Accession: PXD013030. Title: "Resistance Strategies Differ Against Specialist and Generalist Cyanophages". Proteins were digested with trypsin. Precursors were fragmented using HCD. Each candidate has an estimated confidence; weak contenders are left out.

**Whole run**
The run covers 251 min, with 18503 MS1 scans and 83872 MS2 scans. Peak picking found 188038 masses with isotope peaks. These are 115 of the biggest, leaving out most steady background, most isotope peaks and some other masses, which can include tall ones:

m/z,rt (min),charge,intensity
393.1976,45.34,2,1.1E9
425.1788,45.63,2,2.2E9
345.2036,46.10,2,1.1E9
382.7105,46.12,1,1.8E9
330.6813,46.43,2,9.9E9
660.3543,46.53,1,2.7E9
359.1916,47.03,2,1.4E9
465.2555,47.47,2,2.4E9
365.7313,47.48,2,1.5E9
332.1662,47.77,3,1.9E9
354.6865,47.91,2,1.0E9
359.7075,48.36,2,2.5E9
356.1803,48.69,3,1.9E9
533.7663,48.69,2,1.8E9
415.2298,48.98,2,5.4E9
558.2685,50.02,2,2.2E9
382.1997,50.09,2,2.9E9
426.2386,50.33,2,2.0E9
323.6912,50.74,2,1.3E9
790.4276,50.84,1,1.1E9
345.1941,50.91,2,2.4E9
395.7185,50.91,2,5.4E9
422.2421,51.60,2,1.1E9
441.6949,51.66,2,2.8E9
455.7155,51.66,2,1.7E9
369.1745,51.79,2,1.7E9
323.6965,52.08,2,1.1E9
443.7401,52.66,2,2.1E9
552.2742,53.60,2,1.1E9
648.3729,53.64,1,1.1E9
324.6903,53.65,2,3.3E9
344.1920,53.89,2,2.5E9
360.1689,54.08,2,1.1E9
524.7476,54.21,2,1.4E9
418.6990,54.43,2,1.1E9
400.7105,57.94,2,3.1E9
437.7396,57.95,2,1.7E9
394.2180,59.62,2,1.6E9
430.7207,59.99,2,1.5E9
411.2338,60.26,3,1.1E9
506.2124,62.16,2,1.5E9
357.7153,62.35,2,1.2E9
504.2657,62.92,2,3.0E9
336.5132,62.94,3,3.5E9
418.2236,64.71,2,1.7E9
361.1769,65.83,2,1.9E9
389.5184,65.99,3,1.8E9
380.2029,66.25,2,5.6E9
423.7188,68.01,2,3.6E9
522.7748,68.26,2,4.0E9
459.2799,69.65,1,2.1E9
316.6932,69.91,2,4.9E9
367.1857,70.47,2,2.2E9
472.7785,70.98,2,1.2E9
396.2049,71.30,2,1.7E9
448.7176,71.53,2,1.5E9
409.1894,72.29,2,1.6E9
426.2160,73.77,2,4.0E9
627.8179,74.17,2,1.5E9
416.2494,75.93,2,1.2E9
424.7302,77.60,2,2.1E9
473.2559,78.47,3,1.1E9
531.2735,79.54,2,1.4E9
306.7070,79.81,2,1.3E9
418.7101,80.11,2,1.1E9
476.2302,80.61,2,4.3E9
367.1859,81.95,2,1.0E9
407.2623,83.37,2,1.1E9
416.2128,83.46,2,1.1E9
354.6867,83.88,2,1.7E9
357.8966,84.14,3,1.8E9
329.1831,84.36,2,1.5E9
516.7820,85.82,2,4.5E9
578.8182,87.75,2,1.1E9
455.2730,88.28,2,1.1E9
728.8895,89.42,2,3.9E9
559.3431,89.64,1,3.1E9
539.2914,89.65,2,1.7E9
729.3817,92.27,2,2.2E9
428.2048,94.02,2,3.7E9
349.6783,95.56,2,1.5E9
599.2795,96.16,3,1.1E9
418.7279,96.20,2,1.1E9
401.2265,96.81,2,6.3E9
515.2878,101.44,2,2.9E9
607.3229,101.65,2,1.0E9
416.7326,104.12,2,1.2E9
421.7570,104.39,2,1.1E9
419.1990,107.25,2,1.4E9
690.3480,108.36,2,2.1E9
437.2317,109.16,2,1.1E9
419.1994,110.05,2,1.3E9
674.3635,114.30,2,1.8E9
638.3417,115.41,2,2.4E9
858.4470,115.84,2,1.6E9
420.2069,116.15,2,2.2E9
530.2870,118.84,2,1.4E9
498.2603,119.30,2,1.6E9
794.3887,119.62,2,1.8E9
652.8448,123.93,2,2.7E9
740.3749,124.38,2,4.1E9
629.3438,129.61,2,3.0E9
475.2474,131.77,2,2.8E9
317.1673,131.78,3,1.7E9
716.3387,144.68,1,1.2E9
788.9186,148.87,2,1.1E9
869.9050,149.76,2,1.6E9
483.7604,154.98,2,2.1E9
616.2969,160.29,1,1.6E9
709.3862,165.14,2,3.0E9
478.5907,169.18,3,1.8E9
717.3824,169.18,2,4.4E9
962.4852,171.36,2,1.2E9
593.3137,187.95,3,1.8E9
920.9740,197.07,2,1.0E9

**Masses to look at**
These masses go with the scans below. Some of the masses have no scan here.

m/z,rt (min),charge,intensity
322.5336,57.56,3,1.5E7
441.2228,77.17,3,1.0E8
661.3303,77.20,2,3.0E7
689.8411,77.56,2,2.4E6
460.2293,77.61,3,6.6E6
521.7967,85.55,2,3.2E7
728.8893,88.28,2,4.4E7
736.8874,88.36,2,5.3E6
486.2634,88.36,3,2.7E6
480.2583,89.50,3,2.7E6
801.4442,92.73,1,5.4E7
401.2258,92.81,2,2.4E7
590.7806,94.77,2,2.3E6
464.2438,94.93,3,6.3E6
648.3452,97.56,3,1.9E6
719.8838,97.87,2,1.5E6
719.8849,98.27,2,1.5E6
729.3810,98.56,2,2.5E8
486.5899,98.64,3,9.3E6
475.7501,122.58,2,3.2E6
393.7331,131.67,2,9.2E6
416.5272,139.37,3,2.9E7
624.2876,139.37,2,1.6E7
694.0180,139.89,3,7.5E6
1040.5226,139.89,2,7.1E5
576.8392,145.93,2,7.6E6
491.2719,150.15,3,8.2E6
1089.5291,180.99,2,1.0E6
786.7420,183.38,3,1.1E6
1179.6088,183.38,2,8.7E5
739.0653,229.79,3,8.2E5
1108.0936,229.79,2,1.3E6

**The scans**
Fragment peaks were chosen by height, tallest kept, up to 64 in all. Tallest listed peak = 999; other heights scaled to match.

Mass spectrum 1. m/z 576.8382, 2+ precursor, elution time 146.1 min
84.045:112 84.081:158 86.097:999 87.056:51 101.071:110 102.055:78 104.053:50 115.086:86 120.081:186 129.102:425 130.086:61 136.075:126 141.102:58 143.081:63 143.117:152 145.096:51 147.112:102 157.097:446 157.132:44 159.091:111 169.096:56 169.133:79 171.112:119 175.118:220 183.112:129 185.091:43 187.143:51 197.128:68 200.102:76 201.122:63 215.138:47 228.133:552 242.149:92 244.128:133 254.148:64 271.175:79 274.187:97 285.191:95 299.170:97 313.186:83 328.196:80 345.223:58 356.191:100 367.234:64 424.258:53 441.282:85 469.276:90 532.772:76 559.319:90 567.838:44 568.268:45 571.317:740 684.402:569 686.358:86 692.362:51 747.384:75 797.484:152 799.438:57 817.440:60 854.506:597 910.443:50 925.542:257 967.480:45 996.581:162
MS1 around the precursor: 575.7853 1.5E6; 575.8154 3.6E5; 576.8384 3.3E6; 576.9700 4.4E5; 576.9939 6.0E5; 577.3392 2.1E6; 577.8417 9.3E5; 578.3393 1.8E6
Fragment annotation:
mz,ion
175.118,y1
274.187,y2
345.223,y3
571.317,y5
684.402,y6
797.484,y7
854.506,y8
925.542,y9
996.581,y10
157.097,b2
228.133,b3
299.170,b4
356.191,b5
469.276,b6
328.196,y3-NH3
129.102,a2
271.175,a4
441.282,a6
567.838,precursor-H2O(2+)
115.086,int. AA-CO
143.081,int. AA
143.117,int. VA-CO
171.112,int. VA
200.102,int. AAG
242.149,int. VAA
313.186,int. AAGI
84.045,imm. E-H2O
86.097,imm. L/I
102.055,imm. E
Proposed peptide: GVAAGILPEAVR (confidence 99%)

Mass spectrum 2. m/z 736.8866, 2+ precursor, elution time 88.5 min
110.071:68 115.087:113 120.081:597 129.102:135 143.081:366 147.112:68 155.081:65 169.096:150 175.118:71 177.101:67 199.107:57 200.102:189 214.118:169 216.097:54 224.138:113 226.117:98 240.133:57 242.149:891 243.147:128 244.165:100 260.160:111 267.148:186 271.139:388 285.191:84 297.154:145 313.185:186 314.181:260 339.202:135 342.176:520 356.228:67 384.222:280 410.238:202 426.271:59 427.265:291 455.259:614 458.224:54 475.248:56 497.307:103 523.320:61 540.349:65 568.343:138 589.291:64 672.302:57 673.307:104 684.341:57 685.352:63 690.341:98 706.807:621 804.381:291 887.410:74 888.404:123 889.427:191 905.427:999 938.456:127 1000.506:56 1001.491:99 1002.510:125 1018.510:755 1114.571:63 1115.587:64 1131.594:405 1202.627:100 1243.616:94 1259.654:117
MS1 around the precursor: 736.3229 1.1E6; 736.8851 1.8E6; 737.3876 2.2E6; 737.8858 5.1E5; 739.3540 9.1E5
Fragment annotation:
mz,ion
147.112,y1
260.160,y2
475.248,y4
589.291,y5
690.341,y6
804.381,y7
905.427,y8
1018.510,y9
1131.594,y10
1202.627,y11
1259.654,y12
143.081,b2
214.118,b3
271.139,b4
342.176,b5
455.259,b6
568.343,b7
129.102,y1-H2O
242.149,y2-H2O
458.224,y4-NH3
673.307,y6-NH3
887.410,y8-H2O
888.404,y8-NH3
1000.506,y9-H2O
1001.491,y9-NH3
1114.571,y10-NH3
115.087,a2
314.181,a5
427.265,a6
540.349,a7
200.102,int. AAG
216.097,int. TN
313.185,int. AGAL
Proposed peptide: AAAGALITNTNSQP(ox)K (confidence 75%)

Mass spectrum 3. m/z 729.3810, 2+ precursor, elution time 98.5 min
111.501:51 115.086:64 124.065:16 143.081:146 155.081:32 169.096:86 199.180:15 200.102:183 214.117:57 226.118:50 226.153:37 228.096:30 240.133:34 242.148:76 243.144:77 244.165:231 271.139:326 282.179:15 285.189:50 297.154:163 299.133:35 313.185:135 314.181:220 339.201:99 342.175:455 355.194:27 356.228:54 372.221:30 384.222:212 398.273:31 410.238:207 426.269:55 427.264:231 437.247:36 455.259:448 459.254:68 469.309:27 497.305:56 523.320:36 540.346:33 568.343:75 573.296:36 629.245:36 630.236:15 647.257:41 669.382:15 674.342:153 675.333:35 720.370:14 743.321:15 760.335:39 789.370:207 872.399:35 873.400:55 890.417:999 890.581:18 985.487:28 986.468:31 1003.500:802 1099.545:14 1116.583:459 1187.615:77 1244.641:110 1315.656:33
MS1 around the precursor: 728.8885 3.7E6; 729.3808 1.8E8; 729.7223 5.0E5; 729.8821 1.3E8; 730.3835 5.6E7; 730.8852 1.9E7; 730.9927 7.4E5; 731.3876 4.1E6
Fragment annotation:
mz,ion
244.165,y2
372.221,y3
459.254,y4
573.296,y5
674.342,y6
789.370,y7
890.417,y8
1003.500,y9
1116.583,y10
1187.615,y11
1244.641,y12
143.081,b2
214.117,b3
271.139,b4
342.175,b5
455.259,b6
568.343,b7
226.153,y2-H2O
355.194,y3-NH3
872.399,y8-H2O
985.487,y9-H2O
986.468,y9-NH3
437.247,b6-H2O
115.086,a2
243.144,a4
314.181,a5
427.264,a6
540.346,a7
720.370,precursor-H2O(2+)
200.102,int. AAG
226.118,int. QP
242.148,int. GAL
313.185,int. AGAL
Proposed peptide: AAAGALITN(deam)TNSQPK (confidence 98%)

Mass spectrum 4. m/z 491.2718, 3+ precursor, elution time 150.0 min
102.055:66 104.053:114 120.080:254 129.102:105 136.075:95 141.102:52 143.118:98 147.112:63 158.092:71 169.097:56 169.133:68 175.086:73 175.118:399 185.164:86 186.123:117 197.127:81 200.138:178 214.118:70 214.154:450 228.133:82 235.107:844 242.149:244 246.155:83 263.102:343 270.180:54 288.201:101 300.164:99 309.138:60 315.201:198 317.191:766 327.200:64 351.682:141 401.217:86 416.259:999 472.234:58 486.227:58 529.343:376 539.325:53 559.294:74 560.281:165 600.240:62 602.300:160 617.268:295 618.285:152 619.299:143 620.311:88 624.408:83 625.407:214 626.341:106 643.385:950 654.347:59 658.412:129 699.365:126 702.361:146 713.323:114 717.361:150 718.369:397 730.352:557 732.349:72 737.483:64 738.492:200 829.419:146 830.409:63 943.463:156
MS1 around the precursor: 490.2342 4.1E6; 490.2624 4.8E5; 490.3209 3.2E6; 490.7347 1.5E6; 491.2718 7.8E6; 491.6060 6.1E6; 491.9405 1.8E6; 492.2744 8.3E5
Fragment annotation:
mz,ion
175.118,y1
246.155,y2
317.191,y3
416.259,y4
529.343,y5
643.385,y6
617.268,b5
309.138,b5(2+)
730.352,b6
829.419,b7
943.463,b8
472.234,b8(2+)
158.092,y1-NH3
300.164,y3-NH3
600.240,b5-NH3
713.323,b6-NH3
702.361,a6
186.123,int. VN-CO
200.138,int. KA
214.118,int. VN
228.133,int. NL
242.149,int. VAA
327.200,int. LVN
104.053,imm. M
Proposed peptide: (cam)-MNKADLVNLVAAR (confidence 30%); or MNK(cam)ADLVNLVAAR (confidence 30%); or MNKAD(cam)LVNLVAAR (confidence 5%)

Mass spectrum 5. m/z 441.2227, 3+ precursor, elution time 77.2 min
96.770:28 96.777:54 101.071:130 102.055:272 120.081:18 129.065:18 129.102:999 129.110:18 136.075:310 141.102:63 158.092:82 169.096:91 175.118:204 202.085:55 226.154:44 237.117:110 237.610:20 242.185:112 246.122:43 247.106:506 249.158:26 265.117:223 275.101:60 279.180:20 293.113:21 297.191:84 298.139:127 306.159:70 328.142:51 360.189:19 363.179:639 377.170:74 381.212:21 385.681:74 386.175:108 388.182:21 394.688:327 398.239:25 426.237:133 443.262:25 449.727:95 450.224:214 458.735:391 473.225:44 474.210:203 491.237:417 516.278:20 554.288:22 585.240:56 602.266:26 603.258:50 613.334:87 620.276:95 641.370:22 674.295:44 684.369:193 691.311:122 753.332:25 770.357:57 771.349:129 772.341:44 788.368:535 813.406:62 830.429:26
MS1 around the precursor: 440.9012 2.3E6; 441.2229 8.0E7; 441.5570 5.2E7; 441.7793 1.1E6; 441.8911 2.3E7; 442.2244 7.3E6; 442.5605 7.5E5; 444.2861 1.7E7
Fragment annotation:
mz,ion
175.118,y1
306.159,y2
363.179,y3
491.237,y4
246.122,y4(2+)
620.276,y5
691.311,y6
788.368,y7
394.688,y7(2+)
458.735,y8(2+)
293.113,b2
158.092,y1-NH3
473.225,y4-H2O
474.210,y4-NH3
237.610,y4-NH3(2+)
602.266,y5-H2O
603.258,y5-NH3
674.295,y6-NH3
770.357,y7-H2O
771.349,y7-NH3
385.681,y7-H2O(2+)
386.175,y7-NH3(2+)
449.727,y8-H2O(2+)
450.224,y8-NH3(2+)
275.101,b2-H2O
388.182,b3-H2O
516.278,b4-H2O
613.334,b5-H2O
684.369,b6-H2O
813.406,b7-H2O
102.055,a1
265.117,a2
141.102,int. PA-CO
169.096,int. PA
226.154,int. KP
242.185,int. IK
297.191,int. KPA
298.139,int. PAE
101.071,imm. Q
136.075,imm. Y
Proposed peptide: EYIKPAEQGMR (confidence 99%)

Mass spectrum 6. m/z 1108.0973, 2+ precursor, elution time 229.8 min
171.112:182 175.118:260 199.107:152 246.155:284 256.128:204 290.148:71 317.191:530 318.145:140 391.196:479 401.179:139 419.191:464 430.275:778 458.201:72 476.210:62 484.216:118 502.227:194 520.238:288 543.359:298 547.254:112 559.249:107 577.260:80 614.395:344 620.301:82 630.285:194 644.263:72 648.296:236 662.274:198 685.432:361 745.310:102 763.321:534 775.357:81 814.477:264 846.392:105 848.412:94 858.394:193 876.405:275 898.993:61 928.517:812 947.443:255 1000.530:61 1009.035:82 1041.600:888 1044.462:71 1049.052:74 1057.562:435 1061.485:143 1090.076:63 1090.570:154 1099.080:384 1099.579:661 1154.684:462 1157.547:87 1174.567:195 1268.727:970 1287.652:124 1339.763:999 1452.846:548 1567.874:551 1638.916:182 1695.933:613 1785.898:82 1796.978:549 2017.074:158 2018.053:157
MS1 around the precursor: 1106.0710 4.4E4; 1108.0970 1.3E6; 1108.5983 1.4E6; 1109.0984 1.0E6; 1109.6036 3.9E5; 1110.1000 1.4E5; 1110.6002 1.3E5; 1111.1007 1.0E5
Fragment annotation:
mz,ion
175.118,y1
246.155,y2
317.191,y3
430.275,y4
543.359,y5
614.395,y6
685.432,y7
814.477,y8
928.517,y9
1041.600,y10
1154.684,y11
1268.727,y12
1339.763,y13
1452.846,y14
1567.874,y15
1638.916,y16
1695.933,y17
1796.978,y18
898.993,y18(2+)
2017.074,y20
1009.035,y20(2+)
1057.562,y21(2+)
199.107,b2
256.128,b3
419.191,b4
520.238,b5
577.260,b6
648.296,b7
763.321,b8
876.405,b9
947.443,b10
1061.485,b11
1174.567,b12
1287.652,b13
1785.898,b18
1000.530,y20-NH3(2+)
1049.052,y21-NH3(2+)
401.179,b4-H2O
502.227,b5-H2O
559.249,b6-H2O
630.285,b7-H2O
745.310,b8-H2O
858.394,b9-H2O
1044.462,b11-NH3
1157.547,b12-NH3
171.112,a2
391.196,a4
620.301,a7
848.412,a9
1099.080,precursor-H2O(2+)
1099.579,precursor-NH3(2+)
318.145,int. PGY
476.210,int. PGYTG
Proposed peptide: TPGYTGADLANLLNEAAILAAR (confidence 90%)

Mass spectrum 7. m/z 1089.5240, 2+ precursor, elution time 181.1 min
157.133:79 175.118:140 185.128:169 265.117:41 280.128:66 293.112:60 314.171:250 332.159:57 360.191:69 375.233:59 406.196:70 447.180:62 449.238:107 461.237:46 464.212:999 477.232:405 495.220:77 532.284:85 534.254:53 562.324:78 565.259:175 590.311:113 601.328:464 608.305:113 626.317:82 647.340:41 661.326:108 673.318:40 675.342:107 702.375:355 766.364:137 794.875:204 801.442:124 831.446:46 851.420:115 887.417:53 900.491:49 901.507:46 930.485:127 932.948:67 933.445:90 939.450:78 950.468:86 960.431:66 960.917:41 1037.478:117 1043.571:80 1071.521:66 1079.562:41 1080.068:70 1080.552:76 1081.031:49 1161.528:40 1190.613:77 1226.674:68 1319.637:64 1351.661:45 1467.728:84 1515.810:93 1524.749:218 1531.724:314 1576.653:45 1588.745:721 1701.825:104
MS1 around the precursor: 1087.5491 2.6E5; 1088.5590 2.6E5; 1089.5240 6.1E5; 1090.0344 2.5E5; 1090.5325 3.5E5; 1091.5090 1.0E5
Fragment annotation:
mz,ion
175.118,y1
375.233,y3
601.328,y5
702.375,y6
801.442,y7
930.485,y8
1043.571,y9
1190.613,y10
1319.637,y11
1531.724,y13
766.364,y13(2+)
1588.745,y14
794.875,y14(2+)
1701.825,y15
851.420,y15(2+)
932.948,y16(2+)
185.128,b2
314.171,b3
477.232,b4
590.311,b5
647.340,b6
1467.728,y13-CH4SO
1524.749,y14-CH4SO
157.133,a2
449.238,a4
562.324,a5
265.117,int. EY-CO
293.112,int. EY
406.196,int. LEY
933.445,y16(2+) M+1
Proposed peptide: ALEYIGPDEM(ox)LEVTPESIR (confidence 90%)

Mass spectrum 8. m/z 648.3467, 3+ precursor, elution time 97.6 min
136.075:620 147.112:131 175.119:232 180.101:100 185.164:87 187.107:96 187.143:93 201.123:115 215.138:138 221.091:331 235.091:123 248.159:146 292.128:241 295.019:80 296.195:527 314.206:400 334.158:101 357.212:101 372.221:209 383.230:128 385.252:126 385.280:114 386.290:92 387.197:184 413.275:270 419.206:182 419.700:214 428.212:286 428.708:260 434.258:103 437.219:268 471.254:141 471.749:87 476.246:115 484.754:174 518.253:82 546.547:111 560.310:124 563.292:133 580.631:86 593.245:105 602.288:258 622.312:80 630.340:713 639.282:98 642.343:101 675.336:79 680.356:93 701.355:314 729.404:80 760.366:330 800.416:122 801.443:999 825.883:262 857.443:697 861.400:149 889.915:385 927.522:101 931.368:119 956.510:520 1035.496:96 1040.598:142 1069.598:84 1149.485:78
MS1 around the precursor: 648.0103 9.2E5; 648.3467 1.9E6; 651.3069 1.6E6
Fragment annotation:
mz,ion
175.119,y1
387.197,y3
602.288,y5
701.355,y6
800.416,y7
857.443,y8
956.510,y9
1069.598,y10
437.219,b8(2+)
428.212,b8-H2O(2+)
428.708,b8-NH3(2+)
484.754,b9-H2O(2+)
563.292,b11-NH3(2+)
296.195,int. TIV-H2O
314.206,int. TIV
Proposed peptide: QLHQAGHTIVGVVSQPDR via the M+1 peak (confidence 90%)

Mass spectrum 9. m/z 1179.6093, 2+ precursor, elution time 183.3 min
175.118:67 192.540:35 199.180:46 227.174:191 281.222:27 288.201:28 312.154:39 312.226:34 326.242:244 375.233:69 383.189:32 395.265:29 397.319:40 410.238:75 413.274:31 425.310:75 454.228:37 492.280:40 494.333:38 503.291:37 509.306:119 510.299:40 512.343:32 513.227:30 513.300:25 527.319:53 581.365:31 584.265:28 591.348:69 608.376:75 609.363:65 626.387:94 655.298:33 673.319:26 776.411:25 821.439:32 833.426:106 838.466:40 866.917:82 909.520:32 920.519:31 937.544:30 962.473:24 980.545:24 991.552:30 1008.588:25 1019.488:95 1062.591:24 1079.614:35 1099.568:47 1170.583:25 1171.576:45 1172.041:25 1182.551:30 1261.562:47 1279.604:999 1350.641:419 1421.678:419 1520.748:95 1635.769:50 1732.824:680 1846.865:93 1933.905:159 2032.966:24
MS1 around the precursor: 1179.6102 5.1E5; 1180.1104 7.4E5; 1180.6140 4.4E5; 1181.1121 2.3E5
Fragment annotation:
mz,ion
175.118,y1
288.201,y2
375.233,y3
503.291,y4
776.411,y6
833.426,y7
962.473,y8
1019.488,y9
1182.551,y10
1279.604,y11
1350.641,y12
1421.678,y13
1520.748,y14
1635.769,y15
1732.824,y16
866.917,y16(2+)
1846.865,y17
1933.905,y18
2032.966,y19
227.174,b2
326.242,b3
425.310,b4
512.343,b5
626.387,b6
838.466,b8
1079.614,b11
494.333,b5-H2O
608.376,b6-H2O
609.363,b6-NH3
821.439,b8-NH3
199.180,a2
312.154,int. PDV
312.226,int. LVV
383.189,int. PDVA
454.228,int. PDVAA
Proposed peptide: ILVVSNPDVAAPYGEGC(cam)LQSLR (confidence 99%)

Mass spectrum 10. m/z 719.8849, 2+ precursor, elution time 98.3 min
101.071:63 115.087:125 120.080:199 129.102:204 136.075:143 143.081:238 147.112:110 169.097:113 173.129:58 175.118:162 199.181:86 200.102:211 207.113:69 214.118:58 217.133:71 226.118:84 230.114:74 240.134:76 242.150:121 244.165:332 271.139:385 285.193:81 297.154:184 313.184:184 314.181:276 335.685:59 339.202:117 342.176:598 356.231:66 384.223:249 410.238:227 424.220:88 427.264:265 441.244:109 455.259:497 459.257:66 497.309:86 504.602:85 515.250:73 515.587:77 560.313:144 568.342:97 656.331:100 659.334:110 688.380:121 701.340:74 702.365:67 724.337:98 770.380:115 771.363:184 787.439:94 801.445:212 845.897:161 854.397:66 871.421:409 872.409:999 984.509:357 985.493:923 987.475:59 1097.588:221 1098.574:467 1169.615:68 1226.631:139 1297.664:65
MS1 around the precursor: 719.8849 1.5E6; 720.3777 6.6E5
Fragment annotation:
mz,ion
147.112,y1
244.165,y2
459.257,y4
656.331,y6
770.380,y7
871.421,y8
984.509,y9
1097.588,y10
143.081,b2
214.118,b3
271.139,b4
342.176,b5
455.259,b6
568.342,b7
129.102,y1-H2O
441.244,y4-H2O
854.397,y8-NH3
115.087,a2
314.181,a5
427.264,a6
200.102,int. AAG
242.150,int. GAL
313.184,int. AGAL
101.071,imm. Q
Proposed peptide: AAAGALITNT(-h2o)NSQPK (confidence 45%); or AAAGALITNTNS(-h2o)QPK (confidence 35%)

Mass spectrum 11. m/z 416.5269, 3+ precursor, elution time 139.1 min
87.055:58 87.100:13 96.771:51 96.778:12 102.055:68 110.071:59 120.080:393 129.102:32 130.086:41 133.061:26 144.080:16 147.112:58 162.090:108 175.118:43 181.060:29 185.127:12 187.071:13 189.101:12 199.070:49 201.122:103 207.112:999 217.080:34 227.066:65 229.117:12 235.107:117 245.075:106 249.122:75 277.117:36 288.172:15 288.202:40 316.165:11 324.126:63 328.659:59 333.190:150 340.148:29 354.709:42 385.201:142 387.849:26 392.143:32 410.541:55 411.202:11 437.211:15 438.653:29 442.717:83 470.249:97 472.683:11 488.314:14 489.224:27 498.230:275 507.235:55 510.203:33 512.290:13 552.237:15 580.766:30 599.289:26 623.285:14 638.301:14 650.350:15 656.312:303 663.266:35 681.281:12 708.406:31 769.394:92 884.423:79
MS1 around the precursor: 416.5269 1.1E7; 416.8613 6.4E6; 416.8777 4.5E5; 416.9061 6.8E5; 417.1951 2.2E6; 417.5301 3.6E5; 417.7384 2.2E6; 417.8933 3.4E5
Fragment annotation:
mz,ion
147.112,y1
333.190,y2
470.249,y3
599.289,y4
656.312,y5
328.659,y5(2+)
769.394,y6
385.201,y6(2+)
884.423,y7
442.717,y7(2+)
507.235,y8(2+)
580.766,y9(2+)
235.107,b2
129.102,y1-H2O
130.086,y1-NH3
316.165,y2-NH3
638.301,y5-H2O
498.230,y8-H2O(2+)
207.112,a2
187.071,int. GE
201.122,int. DL-CO
217.080,int. ED-CO
227.066,int. ED-H2O
229.117,int. DL
245.075,int. ED
249.122,int. FE-CO
277.117,int. FE
324.126,int. GEH
392.143,int. FED
437.211,int. LGEH
510.203,int. GEHW
102.055,imm. E
110.071,imm. H
120.080,imm. F
Proposed peptide: SFEDLGEHWK (confidence 99%)

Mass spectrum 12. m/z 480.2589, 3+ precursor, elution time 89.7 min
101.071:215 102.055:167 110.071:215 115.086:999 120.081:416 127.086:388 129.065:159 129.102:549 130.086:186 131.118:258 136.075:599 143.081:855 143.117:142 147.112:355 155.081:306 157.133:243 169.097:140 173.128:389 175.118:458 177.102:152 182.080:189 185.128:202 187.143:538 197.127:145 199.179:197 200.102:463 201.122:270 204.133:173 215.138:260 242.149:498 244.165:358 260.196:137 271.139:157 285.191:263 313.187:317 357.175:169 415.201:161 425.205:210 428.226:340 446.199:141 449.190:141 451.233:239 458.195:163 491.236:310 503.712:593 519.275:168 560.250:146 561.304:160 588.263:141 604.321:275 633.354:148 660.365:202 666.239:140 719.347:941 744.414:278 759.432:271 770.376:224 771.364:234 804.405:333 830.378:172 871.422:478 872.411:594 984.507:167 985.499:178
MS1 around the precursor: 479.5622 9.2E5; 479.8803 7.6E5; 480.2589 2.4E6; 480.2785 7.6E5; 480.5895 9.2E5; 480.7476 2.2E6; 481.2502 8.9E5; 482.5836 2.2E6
Fragment annotation:
mz,ion
147.112,y1
244.165,y2
770.376,y7
871.422,y8
984.507,y9
143.081,b2
271.139,b4
129.102,y1-H2O
130.086,y1-NH3
604.321,y12-H2O(2+)
115.086,a2
200.102,int. AAG
242.149,int. GAL
313.187,int. AGAL
101.071,imm. Q
Proposed peptide: AAAGALITNT(-h2o)NSQPK (confidence 35%); or AAAGALITNTNS(-h2o)QPK (confidence 25%); or AAAGALIT(-h2o)NTNSQPK (confidence 25%)

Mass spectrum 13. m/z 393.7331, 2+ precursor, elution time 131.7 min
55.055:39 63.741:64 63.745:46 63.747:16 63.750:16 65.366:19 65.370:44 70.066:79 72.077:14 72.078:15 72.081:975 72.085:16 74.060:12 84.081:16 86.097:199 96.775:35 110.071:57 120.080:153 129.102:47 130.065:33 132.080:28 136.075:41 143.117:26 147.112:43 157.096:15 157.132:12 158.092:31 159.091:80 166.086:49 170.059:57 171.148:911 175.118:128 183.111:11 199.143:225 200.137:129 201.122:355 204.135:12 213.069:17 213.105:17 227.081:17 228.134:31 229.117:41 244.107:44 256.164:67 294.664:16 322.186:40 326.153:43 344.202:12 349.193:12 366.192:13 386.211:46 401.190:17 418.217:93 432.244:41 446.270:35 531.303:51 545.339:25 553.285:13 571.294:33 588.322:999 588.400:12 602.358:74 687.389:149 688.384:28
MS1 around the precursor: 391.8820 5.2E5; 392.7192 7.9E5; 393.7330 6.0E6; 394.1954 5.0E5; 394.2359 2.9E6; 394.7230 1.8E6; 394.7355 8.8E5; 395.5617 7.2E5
Fragment annotation:
mz,ion
175.118,y1
418.217,y3
531.303,y4
588.322,y5
294.664,y5(2+)
687.389,y6
344.202,y6(2+)
199.143,b2
256.164,b3
158.092,y1-NH3
401.190,y3-NH3
571.294,y5-NH3
171.148,a2
129.102,int. VG-CO
157.096,int. VG
228.134,int. GLG
244.107,int. GW
72.081,imm. V
86.097,imm. L/I
159.091,imm. W
Proposed peptide: VVGLGWR (confidence 99%)

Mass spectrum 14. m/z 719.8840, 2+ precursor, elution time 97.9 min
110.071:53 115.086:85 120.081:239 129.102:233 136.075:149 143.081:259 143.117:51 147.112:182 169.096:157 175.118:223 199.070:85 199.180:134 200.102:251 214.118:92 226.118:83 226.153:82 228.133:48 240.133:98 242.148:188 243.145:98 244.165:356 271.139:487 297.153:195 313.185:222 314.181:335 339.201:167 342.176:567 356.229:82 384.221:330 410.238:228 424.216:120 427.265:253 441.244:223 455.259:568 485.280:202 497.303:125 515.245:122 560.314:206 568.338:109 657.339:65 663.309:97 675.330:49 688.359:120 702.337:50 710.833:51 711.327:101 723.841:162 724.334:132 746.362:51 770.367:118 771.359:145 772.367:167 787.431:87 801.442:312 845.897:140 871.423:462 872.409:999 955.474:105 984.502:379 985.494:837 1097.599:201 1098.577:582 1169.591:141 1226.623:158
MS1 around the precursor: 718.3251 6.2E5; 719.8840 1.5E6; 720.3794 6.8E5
Against scan 3, this peptide measures about 18.99 Da lighter. Shared peaks include scan 3's b2, b3, b4, b5, b6, b7 and y2. Shifted by that mass: scan 3's y8 to 871.423, y9 to 984.502, y10 to 1097.599.
Fragment annotation:
mz,ion
147.112,y1
244.165,y2
441.244,y4
871.423,y8
984.502,y9
1097.599,y10
143.081,b2
214.118,b3
271.139,b4
342.176,b5
455.259,b6
568.338,b7
129.102,y1-H2O
226.153,y2-H2O
424.216,y4-NH3
115.086,a2
243.145,a4
314.181,a5
427.265,a6
200.102,int. AAG
242.148,int. GAL
313.185,int. AGAL
Proposed peptide: AAAGALITNTNS(-h2o)QPK (confidence 80%)

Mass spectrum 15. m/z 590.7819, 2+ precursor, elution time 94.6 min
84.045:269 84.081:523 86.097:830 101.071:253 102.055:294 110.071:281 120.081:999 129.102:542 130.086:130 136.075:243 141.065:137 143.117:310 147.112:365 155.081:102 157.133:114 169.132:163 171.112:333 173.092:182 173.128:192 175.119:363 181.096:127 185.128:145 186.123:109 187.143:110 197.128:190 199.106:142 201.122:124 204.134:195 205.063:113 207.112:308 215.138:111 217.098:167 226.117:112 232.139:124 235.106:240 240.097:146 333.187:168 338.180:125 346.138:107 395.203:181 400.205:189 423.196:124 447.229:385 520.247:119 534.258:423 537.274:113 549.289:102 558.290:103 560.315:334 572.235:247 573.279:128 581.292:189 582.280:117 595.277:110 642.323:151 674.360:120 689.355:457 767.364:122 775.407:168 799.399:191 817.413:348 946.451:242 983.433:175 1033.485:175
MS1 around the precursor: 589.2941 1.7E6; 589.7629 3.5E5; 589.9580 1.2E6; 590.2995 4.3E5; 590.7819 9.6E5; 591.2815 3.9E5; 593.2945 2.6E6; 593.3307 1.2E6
Fragment annotation:
mz,ion
175.119,y1
232.139,y2
333.187,y3
447.229,y4
560.315,y5
689.355,y6
817.413,y7
946.451,y8
1033.485,y9
235.106,b2
799.399,y7-H2O
400.205,y7-H2O(2+)
217.098,b2-H2O
346.138,b3-H2O
207.112,a2
84.045,imm. E-H2O
86.097,imm. L/I
101.071,imm. Q
102.055,imm. E
120.081,imm. F
Proposed peptide: FSEQEINTGR (confidence 99%)

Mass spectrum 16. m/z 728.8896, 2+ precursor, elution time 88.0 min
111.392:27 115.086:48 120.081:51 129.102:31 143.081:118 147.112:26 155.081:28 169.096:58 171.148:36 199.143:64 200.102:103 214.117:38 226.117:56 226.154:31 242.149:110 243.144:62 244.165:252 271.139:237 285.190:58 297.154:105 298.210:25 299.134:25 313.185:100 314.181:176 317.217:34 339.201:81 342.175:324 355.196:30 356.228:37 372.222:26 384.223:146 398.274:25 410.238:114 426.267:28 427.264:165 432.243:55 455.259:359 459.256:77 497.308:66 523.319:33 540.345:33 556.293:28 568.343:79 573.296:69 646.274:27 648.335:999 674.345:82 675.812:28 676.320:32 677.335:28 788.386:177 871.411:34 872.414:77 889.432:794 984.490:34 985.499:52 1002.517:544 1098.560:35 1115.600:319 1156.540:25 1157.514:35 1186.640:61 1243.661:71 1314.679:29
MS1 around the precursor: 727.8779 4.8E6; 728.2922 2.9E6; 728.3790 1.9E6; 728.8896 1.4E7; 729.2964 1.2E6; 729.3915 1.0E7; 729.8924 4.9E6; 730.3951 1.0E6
Relative to scan 3, the neutral mass is about 0.98 Da lighter. Recurring here: that scan's b5, b6, b7, y2, y3, y4, y5 and y6. Moved by the same mass: scan 3's y7 to 788.386, y8 to 889.432, y9 to 1002.517, y10 to 1115.600, y11 to 1186.640.
Fragment annotation:
mz,ion
147.112,y1
244.165,y2
372.222,y3
459.256,y4
573.296,y5
674.345,y6
788.386,y7
889.432,y8
1002.517,y9
1115.600,y10
1186.640,y11
1243.661,y12
143.081,b2
214.117,b3
271.139,b4
342.175,b5
455.259,b6
568.343,b7
129.102,y1-H2O
226.154,y2-H2O
355.196,y3-NH3
872.414,y8-NH3
985.499,y9-NH3
115.086,a2
243.144,a4
314.181,a5
427.264,a6
540.345,a7
200.102,int. AAG
226.117,int. QP
242.149,int. GAL
298.210,int. ALI
313.185,int. AGAL
Proposed peptide: AAAGALITNTNSQPK (confidence 99%)

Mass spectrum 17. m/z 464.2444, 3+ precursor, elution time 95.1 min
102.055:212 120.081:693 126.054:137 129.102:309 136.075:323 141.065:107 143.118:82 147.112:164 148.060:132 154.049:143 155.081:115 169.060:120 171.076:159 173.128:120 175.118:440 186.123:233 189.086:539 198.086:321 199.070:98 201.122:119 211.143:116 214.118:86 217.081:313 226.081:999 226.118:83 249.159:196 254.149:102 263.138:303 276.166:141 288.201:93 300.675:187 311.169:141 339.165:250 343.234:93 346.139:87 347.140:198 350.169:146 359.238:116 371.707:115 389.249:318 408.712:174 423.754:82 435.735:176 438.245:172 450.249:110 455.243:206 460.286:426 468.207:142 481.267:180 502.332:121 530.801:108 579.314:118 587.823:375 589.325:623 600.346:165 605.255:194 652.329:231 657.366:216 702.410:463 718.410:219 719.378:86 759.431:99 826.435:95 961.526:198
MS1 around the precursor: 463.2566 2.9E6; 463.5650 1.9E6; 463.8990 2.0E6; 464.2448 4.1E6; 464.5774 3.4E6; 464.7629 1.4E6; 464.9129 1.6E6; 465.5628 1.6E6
Fragment annotation:
mz,ion
175.118,y1
276.166,y2
389.249,y3
502.332,y4
718.410,y6
423.754,y7(2+)
961.526,y8
481.267,y8(2+)
530.801,y9(2+)
587.823,y10(2+)
217.081,b2
186.123,y3-H2O(2+)
579.314,y10-NH3(2+)
199.070,b2-H2O
189.086,a2
102.055,imm. E
Proposed peptide: SENVDKESLLTR (confidence 99%)

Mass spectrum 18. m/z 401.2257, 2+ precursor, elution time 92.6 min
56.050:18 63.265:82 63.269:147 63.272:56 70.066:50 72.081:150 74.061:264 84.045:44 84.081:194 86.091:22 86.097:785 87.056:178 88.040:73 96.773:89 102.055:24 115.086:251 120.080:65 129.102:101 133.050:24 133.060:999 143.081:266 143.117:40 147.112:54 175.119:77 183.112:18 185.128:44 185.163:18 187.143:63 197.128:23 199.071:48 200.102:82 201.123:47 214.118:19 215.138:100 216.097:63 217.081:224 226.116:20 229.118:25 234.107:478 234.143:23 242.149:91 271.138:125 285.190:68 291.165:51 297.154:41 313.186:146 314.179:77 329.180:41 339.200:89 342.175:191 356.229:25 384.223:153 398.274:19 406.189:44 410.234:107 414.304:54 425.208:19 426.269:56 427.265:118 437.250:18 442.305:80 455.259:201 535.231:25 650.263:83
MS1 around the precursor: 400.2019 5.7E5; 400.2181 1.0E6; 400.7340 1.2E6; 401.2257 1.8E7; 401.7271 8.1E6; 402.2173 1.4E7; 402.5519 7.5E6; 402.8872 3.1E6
Relative to scan 16, this peptide measures about 655.33 Da lighter. Shared peaks include that scan's b2, b3, b4, b5 and b6. Shifted by that mass: that scan's y7 to 133.060 (y1 here), y8 to 234.107 (y2 here).
Fragment annotation:
mz,ion
133.060,y1
234.107,y2
143.081,b2
214.118,b3
271.138,b4
342.175,b5
455.259,b6
216.097,y2-H2O
217.081,y2-NH3
329.180,y3-H2O
437.250,b6-H2O
115.086,a2
314.179,a5
427.265,a6
185.128,int. AL
187.143,int. IT-CO
197.128,int. IT-H2O
200.102,int. AAG
215.138,int. IT
242.149,int. GAL
313.186,int. AGAL
74.061,imm. T
86.097,imm. L/I
87.056,imm. N
Proposed peptide: AAAGALITN (confidence 99%)

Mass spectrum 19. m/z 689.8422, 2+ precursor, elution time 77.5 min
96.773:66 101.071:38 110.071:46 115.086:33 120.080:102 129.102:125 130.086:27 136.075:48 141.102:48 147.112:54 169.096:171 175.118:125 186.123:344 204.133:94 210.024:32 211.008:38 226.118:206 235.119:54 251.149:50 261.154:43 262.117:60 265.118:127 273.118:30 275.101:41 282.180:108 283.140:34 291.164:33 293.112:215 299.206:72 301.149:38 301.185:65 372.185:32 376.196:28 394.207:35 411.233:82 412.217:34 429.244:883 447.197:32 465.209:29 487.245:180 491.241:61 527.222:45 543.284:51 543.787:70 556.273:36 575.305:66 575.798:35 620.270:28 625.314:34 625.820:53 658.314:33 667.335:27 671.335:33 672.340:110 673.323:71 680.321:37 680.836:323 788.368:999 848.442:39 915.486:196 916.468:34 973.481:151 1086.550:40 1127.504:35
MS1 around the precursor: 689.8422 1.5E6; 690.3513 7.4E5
Compared with scan 5, the neutral mass is about 57.02 Da heavier. Recurring here: scan 5's b2, y1, y4 and y7. Moved by the same mass, divided by the ion's charge: that scan's y8(2+) to 487.245.
Fragment annotation:
mz,ion
175.118,y1
491.241,y4
788.368,y7
973.481,y8
487.245,y8(2+)
543.787,y9(2+)
625.314,y10(2+)
293.112,b2
275.101,b2-H2O
671.335,b5-NH3
265.118,a2
680.836,precursor-H2O(2+)
101.071,imm. Q
136.075,imm. Y
Proposed peptide: EYIK(cam)PAEQGMR (confidence 90%)

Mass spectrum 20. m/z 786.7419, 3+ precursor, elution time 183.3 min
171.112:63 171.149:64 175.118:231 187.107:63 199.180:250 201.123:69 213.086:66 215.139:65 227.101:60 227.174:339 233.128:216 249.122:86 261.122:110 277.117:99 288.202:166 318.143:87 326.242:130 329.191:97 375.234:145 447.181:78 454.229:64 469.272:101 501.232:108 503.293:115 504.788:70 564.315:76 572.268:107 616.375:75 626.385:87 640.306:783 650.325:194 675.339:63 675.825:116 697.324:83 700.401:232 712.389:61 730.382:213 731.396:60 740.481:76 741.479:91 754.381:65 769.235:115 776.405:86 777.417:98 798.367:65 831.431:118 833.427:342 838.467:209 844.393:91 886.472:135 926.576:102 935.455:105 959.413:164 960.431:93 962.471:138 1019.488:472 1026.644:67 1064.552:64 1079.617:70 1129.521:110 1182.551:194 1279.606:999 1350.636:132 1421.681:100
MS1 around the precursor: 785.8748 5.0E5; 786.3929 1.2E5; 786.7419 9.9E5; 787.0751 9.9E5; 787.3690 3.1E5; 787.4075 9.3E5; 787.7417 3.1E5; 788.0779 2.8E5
Same neutral mass as scan 9, in a different charge state and at about the same time. The peaks in common include that scan's y6, y7, y8, y9, y10, y11, y12 and y13.
Fragment annotation:
mz,ion
175.118,y1
288.202,y2
375.234,y3
503.293,y4
616.375,y5
776.405,y6
833.427,y7
962.471,y8
1019.488,y9
1182.551,y10
1279.606,y11
640.306,y11(2+)
1350.636,y12
675.825,y12(2+)
1421.681,y13
227.174,b2
326.242,b3
626.385,b6
838.467,b8
199.180,a2
171.112,int. VA
187.107,int. VS
201.123,int. SL
213.086,int. PD
233.128,int. PY-CO
261.122,int. PY
318.143,int. PYG
454.229,int. PDVAA
Proposed peptide: ILVVSNPDVAAPYGEGC(cam)LQSLR (confidence 99%)

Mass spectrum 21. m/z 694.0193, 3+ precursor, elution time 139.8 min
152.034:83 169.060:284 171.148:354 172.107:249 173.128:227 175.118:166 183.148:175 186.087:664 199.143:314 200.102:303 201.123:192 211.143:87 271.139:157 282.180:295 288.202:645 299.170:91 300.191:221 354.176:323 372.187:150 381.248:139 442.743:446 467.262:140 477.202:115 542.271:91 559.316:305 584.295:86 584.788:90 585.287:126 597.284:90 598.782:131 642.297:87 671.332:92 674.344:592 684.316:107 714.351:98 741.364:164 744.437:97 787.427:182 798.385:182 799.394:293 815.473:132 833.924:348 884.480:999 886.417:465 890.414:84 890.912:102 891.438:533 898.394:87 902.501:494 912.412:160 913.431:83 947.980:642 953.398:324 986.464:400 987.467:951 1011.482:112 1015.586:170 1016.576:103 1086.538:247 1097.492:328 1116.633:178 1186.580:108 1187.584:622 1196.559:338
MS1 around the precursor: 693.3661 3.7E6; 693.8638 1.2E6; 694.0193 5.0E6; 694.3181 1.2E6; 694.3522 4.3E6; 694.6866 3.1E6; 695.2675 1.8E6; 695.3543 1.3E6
Fragment annotation:
mz,ion
175.118,y1
288.202,y2
559.316,y5
674.344,y6
787.427,y7
884.480,y8
442.743,y8(2+)
833.924,y16(2+)
891.438,y17(2+)
947.980,y18(2+)
186.087,b2
299.170,b3
714.351,b7
1097.492,b11
1196.559,b12
598.782,b12(2+)
169.060,b2-NH3
183.148,int. PL-CO
211.143,int. PL
597.284,int. PLN(deam)GVD
Proposed peptide: GQLDGSRPGNDVPLN(deam)GVDLR (confidence 99%)

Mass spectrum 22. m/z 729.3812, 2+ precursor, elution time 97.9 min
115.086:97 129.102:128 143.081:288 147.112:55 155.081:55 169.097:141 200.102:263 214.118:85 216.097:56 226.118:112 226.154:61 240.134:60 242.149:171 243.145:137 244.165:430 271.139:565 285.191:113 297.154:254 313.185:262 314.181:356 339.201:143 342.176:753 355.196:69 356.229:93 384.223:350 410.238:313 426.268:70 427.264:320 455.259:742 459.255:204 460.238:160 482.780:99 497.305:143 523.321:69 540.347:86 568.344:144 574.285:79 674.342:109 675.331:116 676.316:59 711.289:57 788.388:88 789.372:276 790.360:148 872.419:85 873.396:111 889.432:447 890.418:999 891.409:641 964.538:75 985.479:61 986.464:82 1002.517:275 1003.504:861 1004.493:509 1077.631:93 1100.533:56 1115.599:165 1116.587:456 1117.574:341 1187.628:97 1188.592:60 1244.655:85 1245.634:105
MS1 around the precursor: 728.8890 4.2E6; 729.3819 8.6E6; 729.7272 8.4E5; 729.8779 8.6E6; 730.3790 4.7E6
The same precursor as scan 3. A modification may sit on another residue here, which would move the fragments between the two sites. Shared peaks include scan 3's y2, y4, y7, y8, y9, y10, y11 and y12.
Fragment annotation:
mz,ion
147.112,y1
244.165,y2
459.255,y4
574.285,y5
675.331,y6
789.372,y7
890.418,y8
1003.504,y9
1116.587,y10
1187.628,y11
1244.655,y12
143.081,b2
214.118,b3
271.139,b4
342.176,b5
455.259,b6
568.344,b7
129.102,y1-H2O
226.154,y2-H2O
355.196,y3-NH3
873.396,y8-NH3
115.086,a2
243.145,a4
314.181,a5
427.264,a6
540.347,a7
200.102,int. AAG
216.097,int. TN
226.118,int. QP
242.149,int. GAL
313.185,int. AGAL
Proposed peptide: AAAGALITNTN(deam)SQPK (confidence 80%); or AAAGALITNTNSQ(deam)PK (confidence 10%)

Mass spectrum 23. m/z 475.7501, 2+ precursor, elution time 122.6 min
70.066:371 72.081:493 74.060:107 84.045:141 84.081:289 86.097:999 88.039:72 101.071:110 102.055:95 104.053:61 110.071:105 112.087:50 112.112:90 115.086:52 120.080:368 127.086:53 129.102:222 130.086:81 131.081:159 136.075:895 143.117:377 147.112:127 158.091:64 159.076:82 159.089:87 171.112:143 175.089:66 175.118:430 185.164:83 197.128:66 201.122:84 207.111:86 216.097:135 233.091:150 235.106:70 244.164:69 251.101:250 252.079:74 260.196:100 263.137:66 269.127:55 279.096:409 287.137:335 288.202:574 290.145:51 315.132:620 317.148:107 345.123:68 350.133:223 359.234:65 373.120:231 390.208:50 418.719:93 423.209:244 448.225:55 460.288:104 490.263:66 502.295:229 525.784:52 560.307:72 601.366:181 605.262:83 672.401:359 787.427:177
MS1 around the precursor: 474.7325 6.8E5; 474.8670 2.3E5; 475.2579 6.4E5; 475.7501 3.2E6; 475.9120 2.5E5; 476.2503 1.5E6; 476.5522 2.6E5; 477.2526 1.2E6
Fragment annotation:
mz,ion
175.118,y1
288.202,y2
502.295,y4
601.366,y5
672.401,y6
787.427,y7
279.096,b2
350.133,b3
158.091,y1-NH3
251.101,a2
143.117,int. AV-CO
171.112,int. AV
72.081,imm. V
86.097,imm. L/I
88.039,imm. D
112.087,imm. R-NH3
136.075,imm. Y
Proposed peptide: YDAVVDLR (confidence 99%)

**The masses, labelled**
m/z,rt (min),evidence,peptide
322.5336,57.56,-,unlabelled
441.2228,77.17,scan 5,EYIKPAEQGMR
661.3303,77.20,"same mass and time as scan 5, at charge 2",EYIKPAEQGMR
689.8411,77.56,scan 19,EYIK(cam)PAEQGMR
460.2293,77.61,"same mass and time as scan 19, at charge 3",EYIK(cam)PAEQGMR
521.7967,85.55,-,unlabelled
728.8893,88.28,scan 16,AAAGALITNTNSQPK
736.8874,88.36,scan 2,AAAGALITNTNSQP(ox)K (uncertain)
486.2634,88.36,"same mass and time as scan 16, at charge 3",AAAGALITNTNSQPK
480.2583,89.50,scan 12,AAAGALITNT(-h2o)NSQPK (site uncertain)
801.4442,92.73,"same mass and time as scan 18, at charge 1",AAAGALITN
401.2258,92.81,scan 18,AAAGALITN
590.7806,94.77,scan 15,FSEQEINTGR
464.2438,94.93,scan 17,SENVDKESLLTR
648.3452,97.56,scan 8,QLHQAGHTIVGVVSQPDR via the M+1 peak
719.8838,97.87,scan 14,AAAGALITNTNS(-h2o)QPK (uncertain)
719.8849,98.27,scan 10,AAAGALITNT(-h2o)NSQPK (only a guess)
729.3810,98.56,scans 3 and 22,AAAGALITN(deam)TNSQPK
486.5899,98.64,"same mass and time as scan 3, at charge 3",AAAGALITN(deam)TNSQPK
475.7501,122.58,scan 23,YDAVVDLR
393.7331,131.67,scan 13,VVGLGWR
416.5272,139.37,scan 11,SFEDLGEHWK
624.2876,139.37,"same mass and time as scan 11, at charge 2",SFEDLGEHWK
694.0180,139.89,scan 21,GQLDGSRPGNDVPLN(deam)GVDLR
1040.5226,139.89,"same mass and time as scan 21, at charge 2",GQLDGSRPGNDVPLN(deam)GVDLR
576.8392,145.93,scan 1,GVAAGILPEAVR
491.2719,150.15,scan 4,(cam)-MNKADLVNLVAAR (only a guess)
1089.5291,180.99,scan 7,ALEYIGPDEM(ox)LEVTPESIR
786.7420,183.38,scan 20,ILVVSNPDVAAPYGEGC(cam)LQSLR
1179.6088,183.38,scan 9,ILVVSNPDVAAPYGEGC(cam)LQSLR
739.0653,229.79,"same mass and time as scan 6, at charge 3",TPGYTGADLANLLNEAAILAAR
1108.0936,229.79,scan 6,TPGYTGADLANLLNEAAILAAR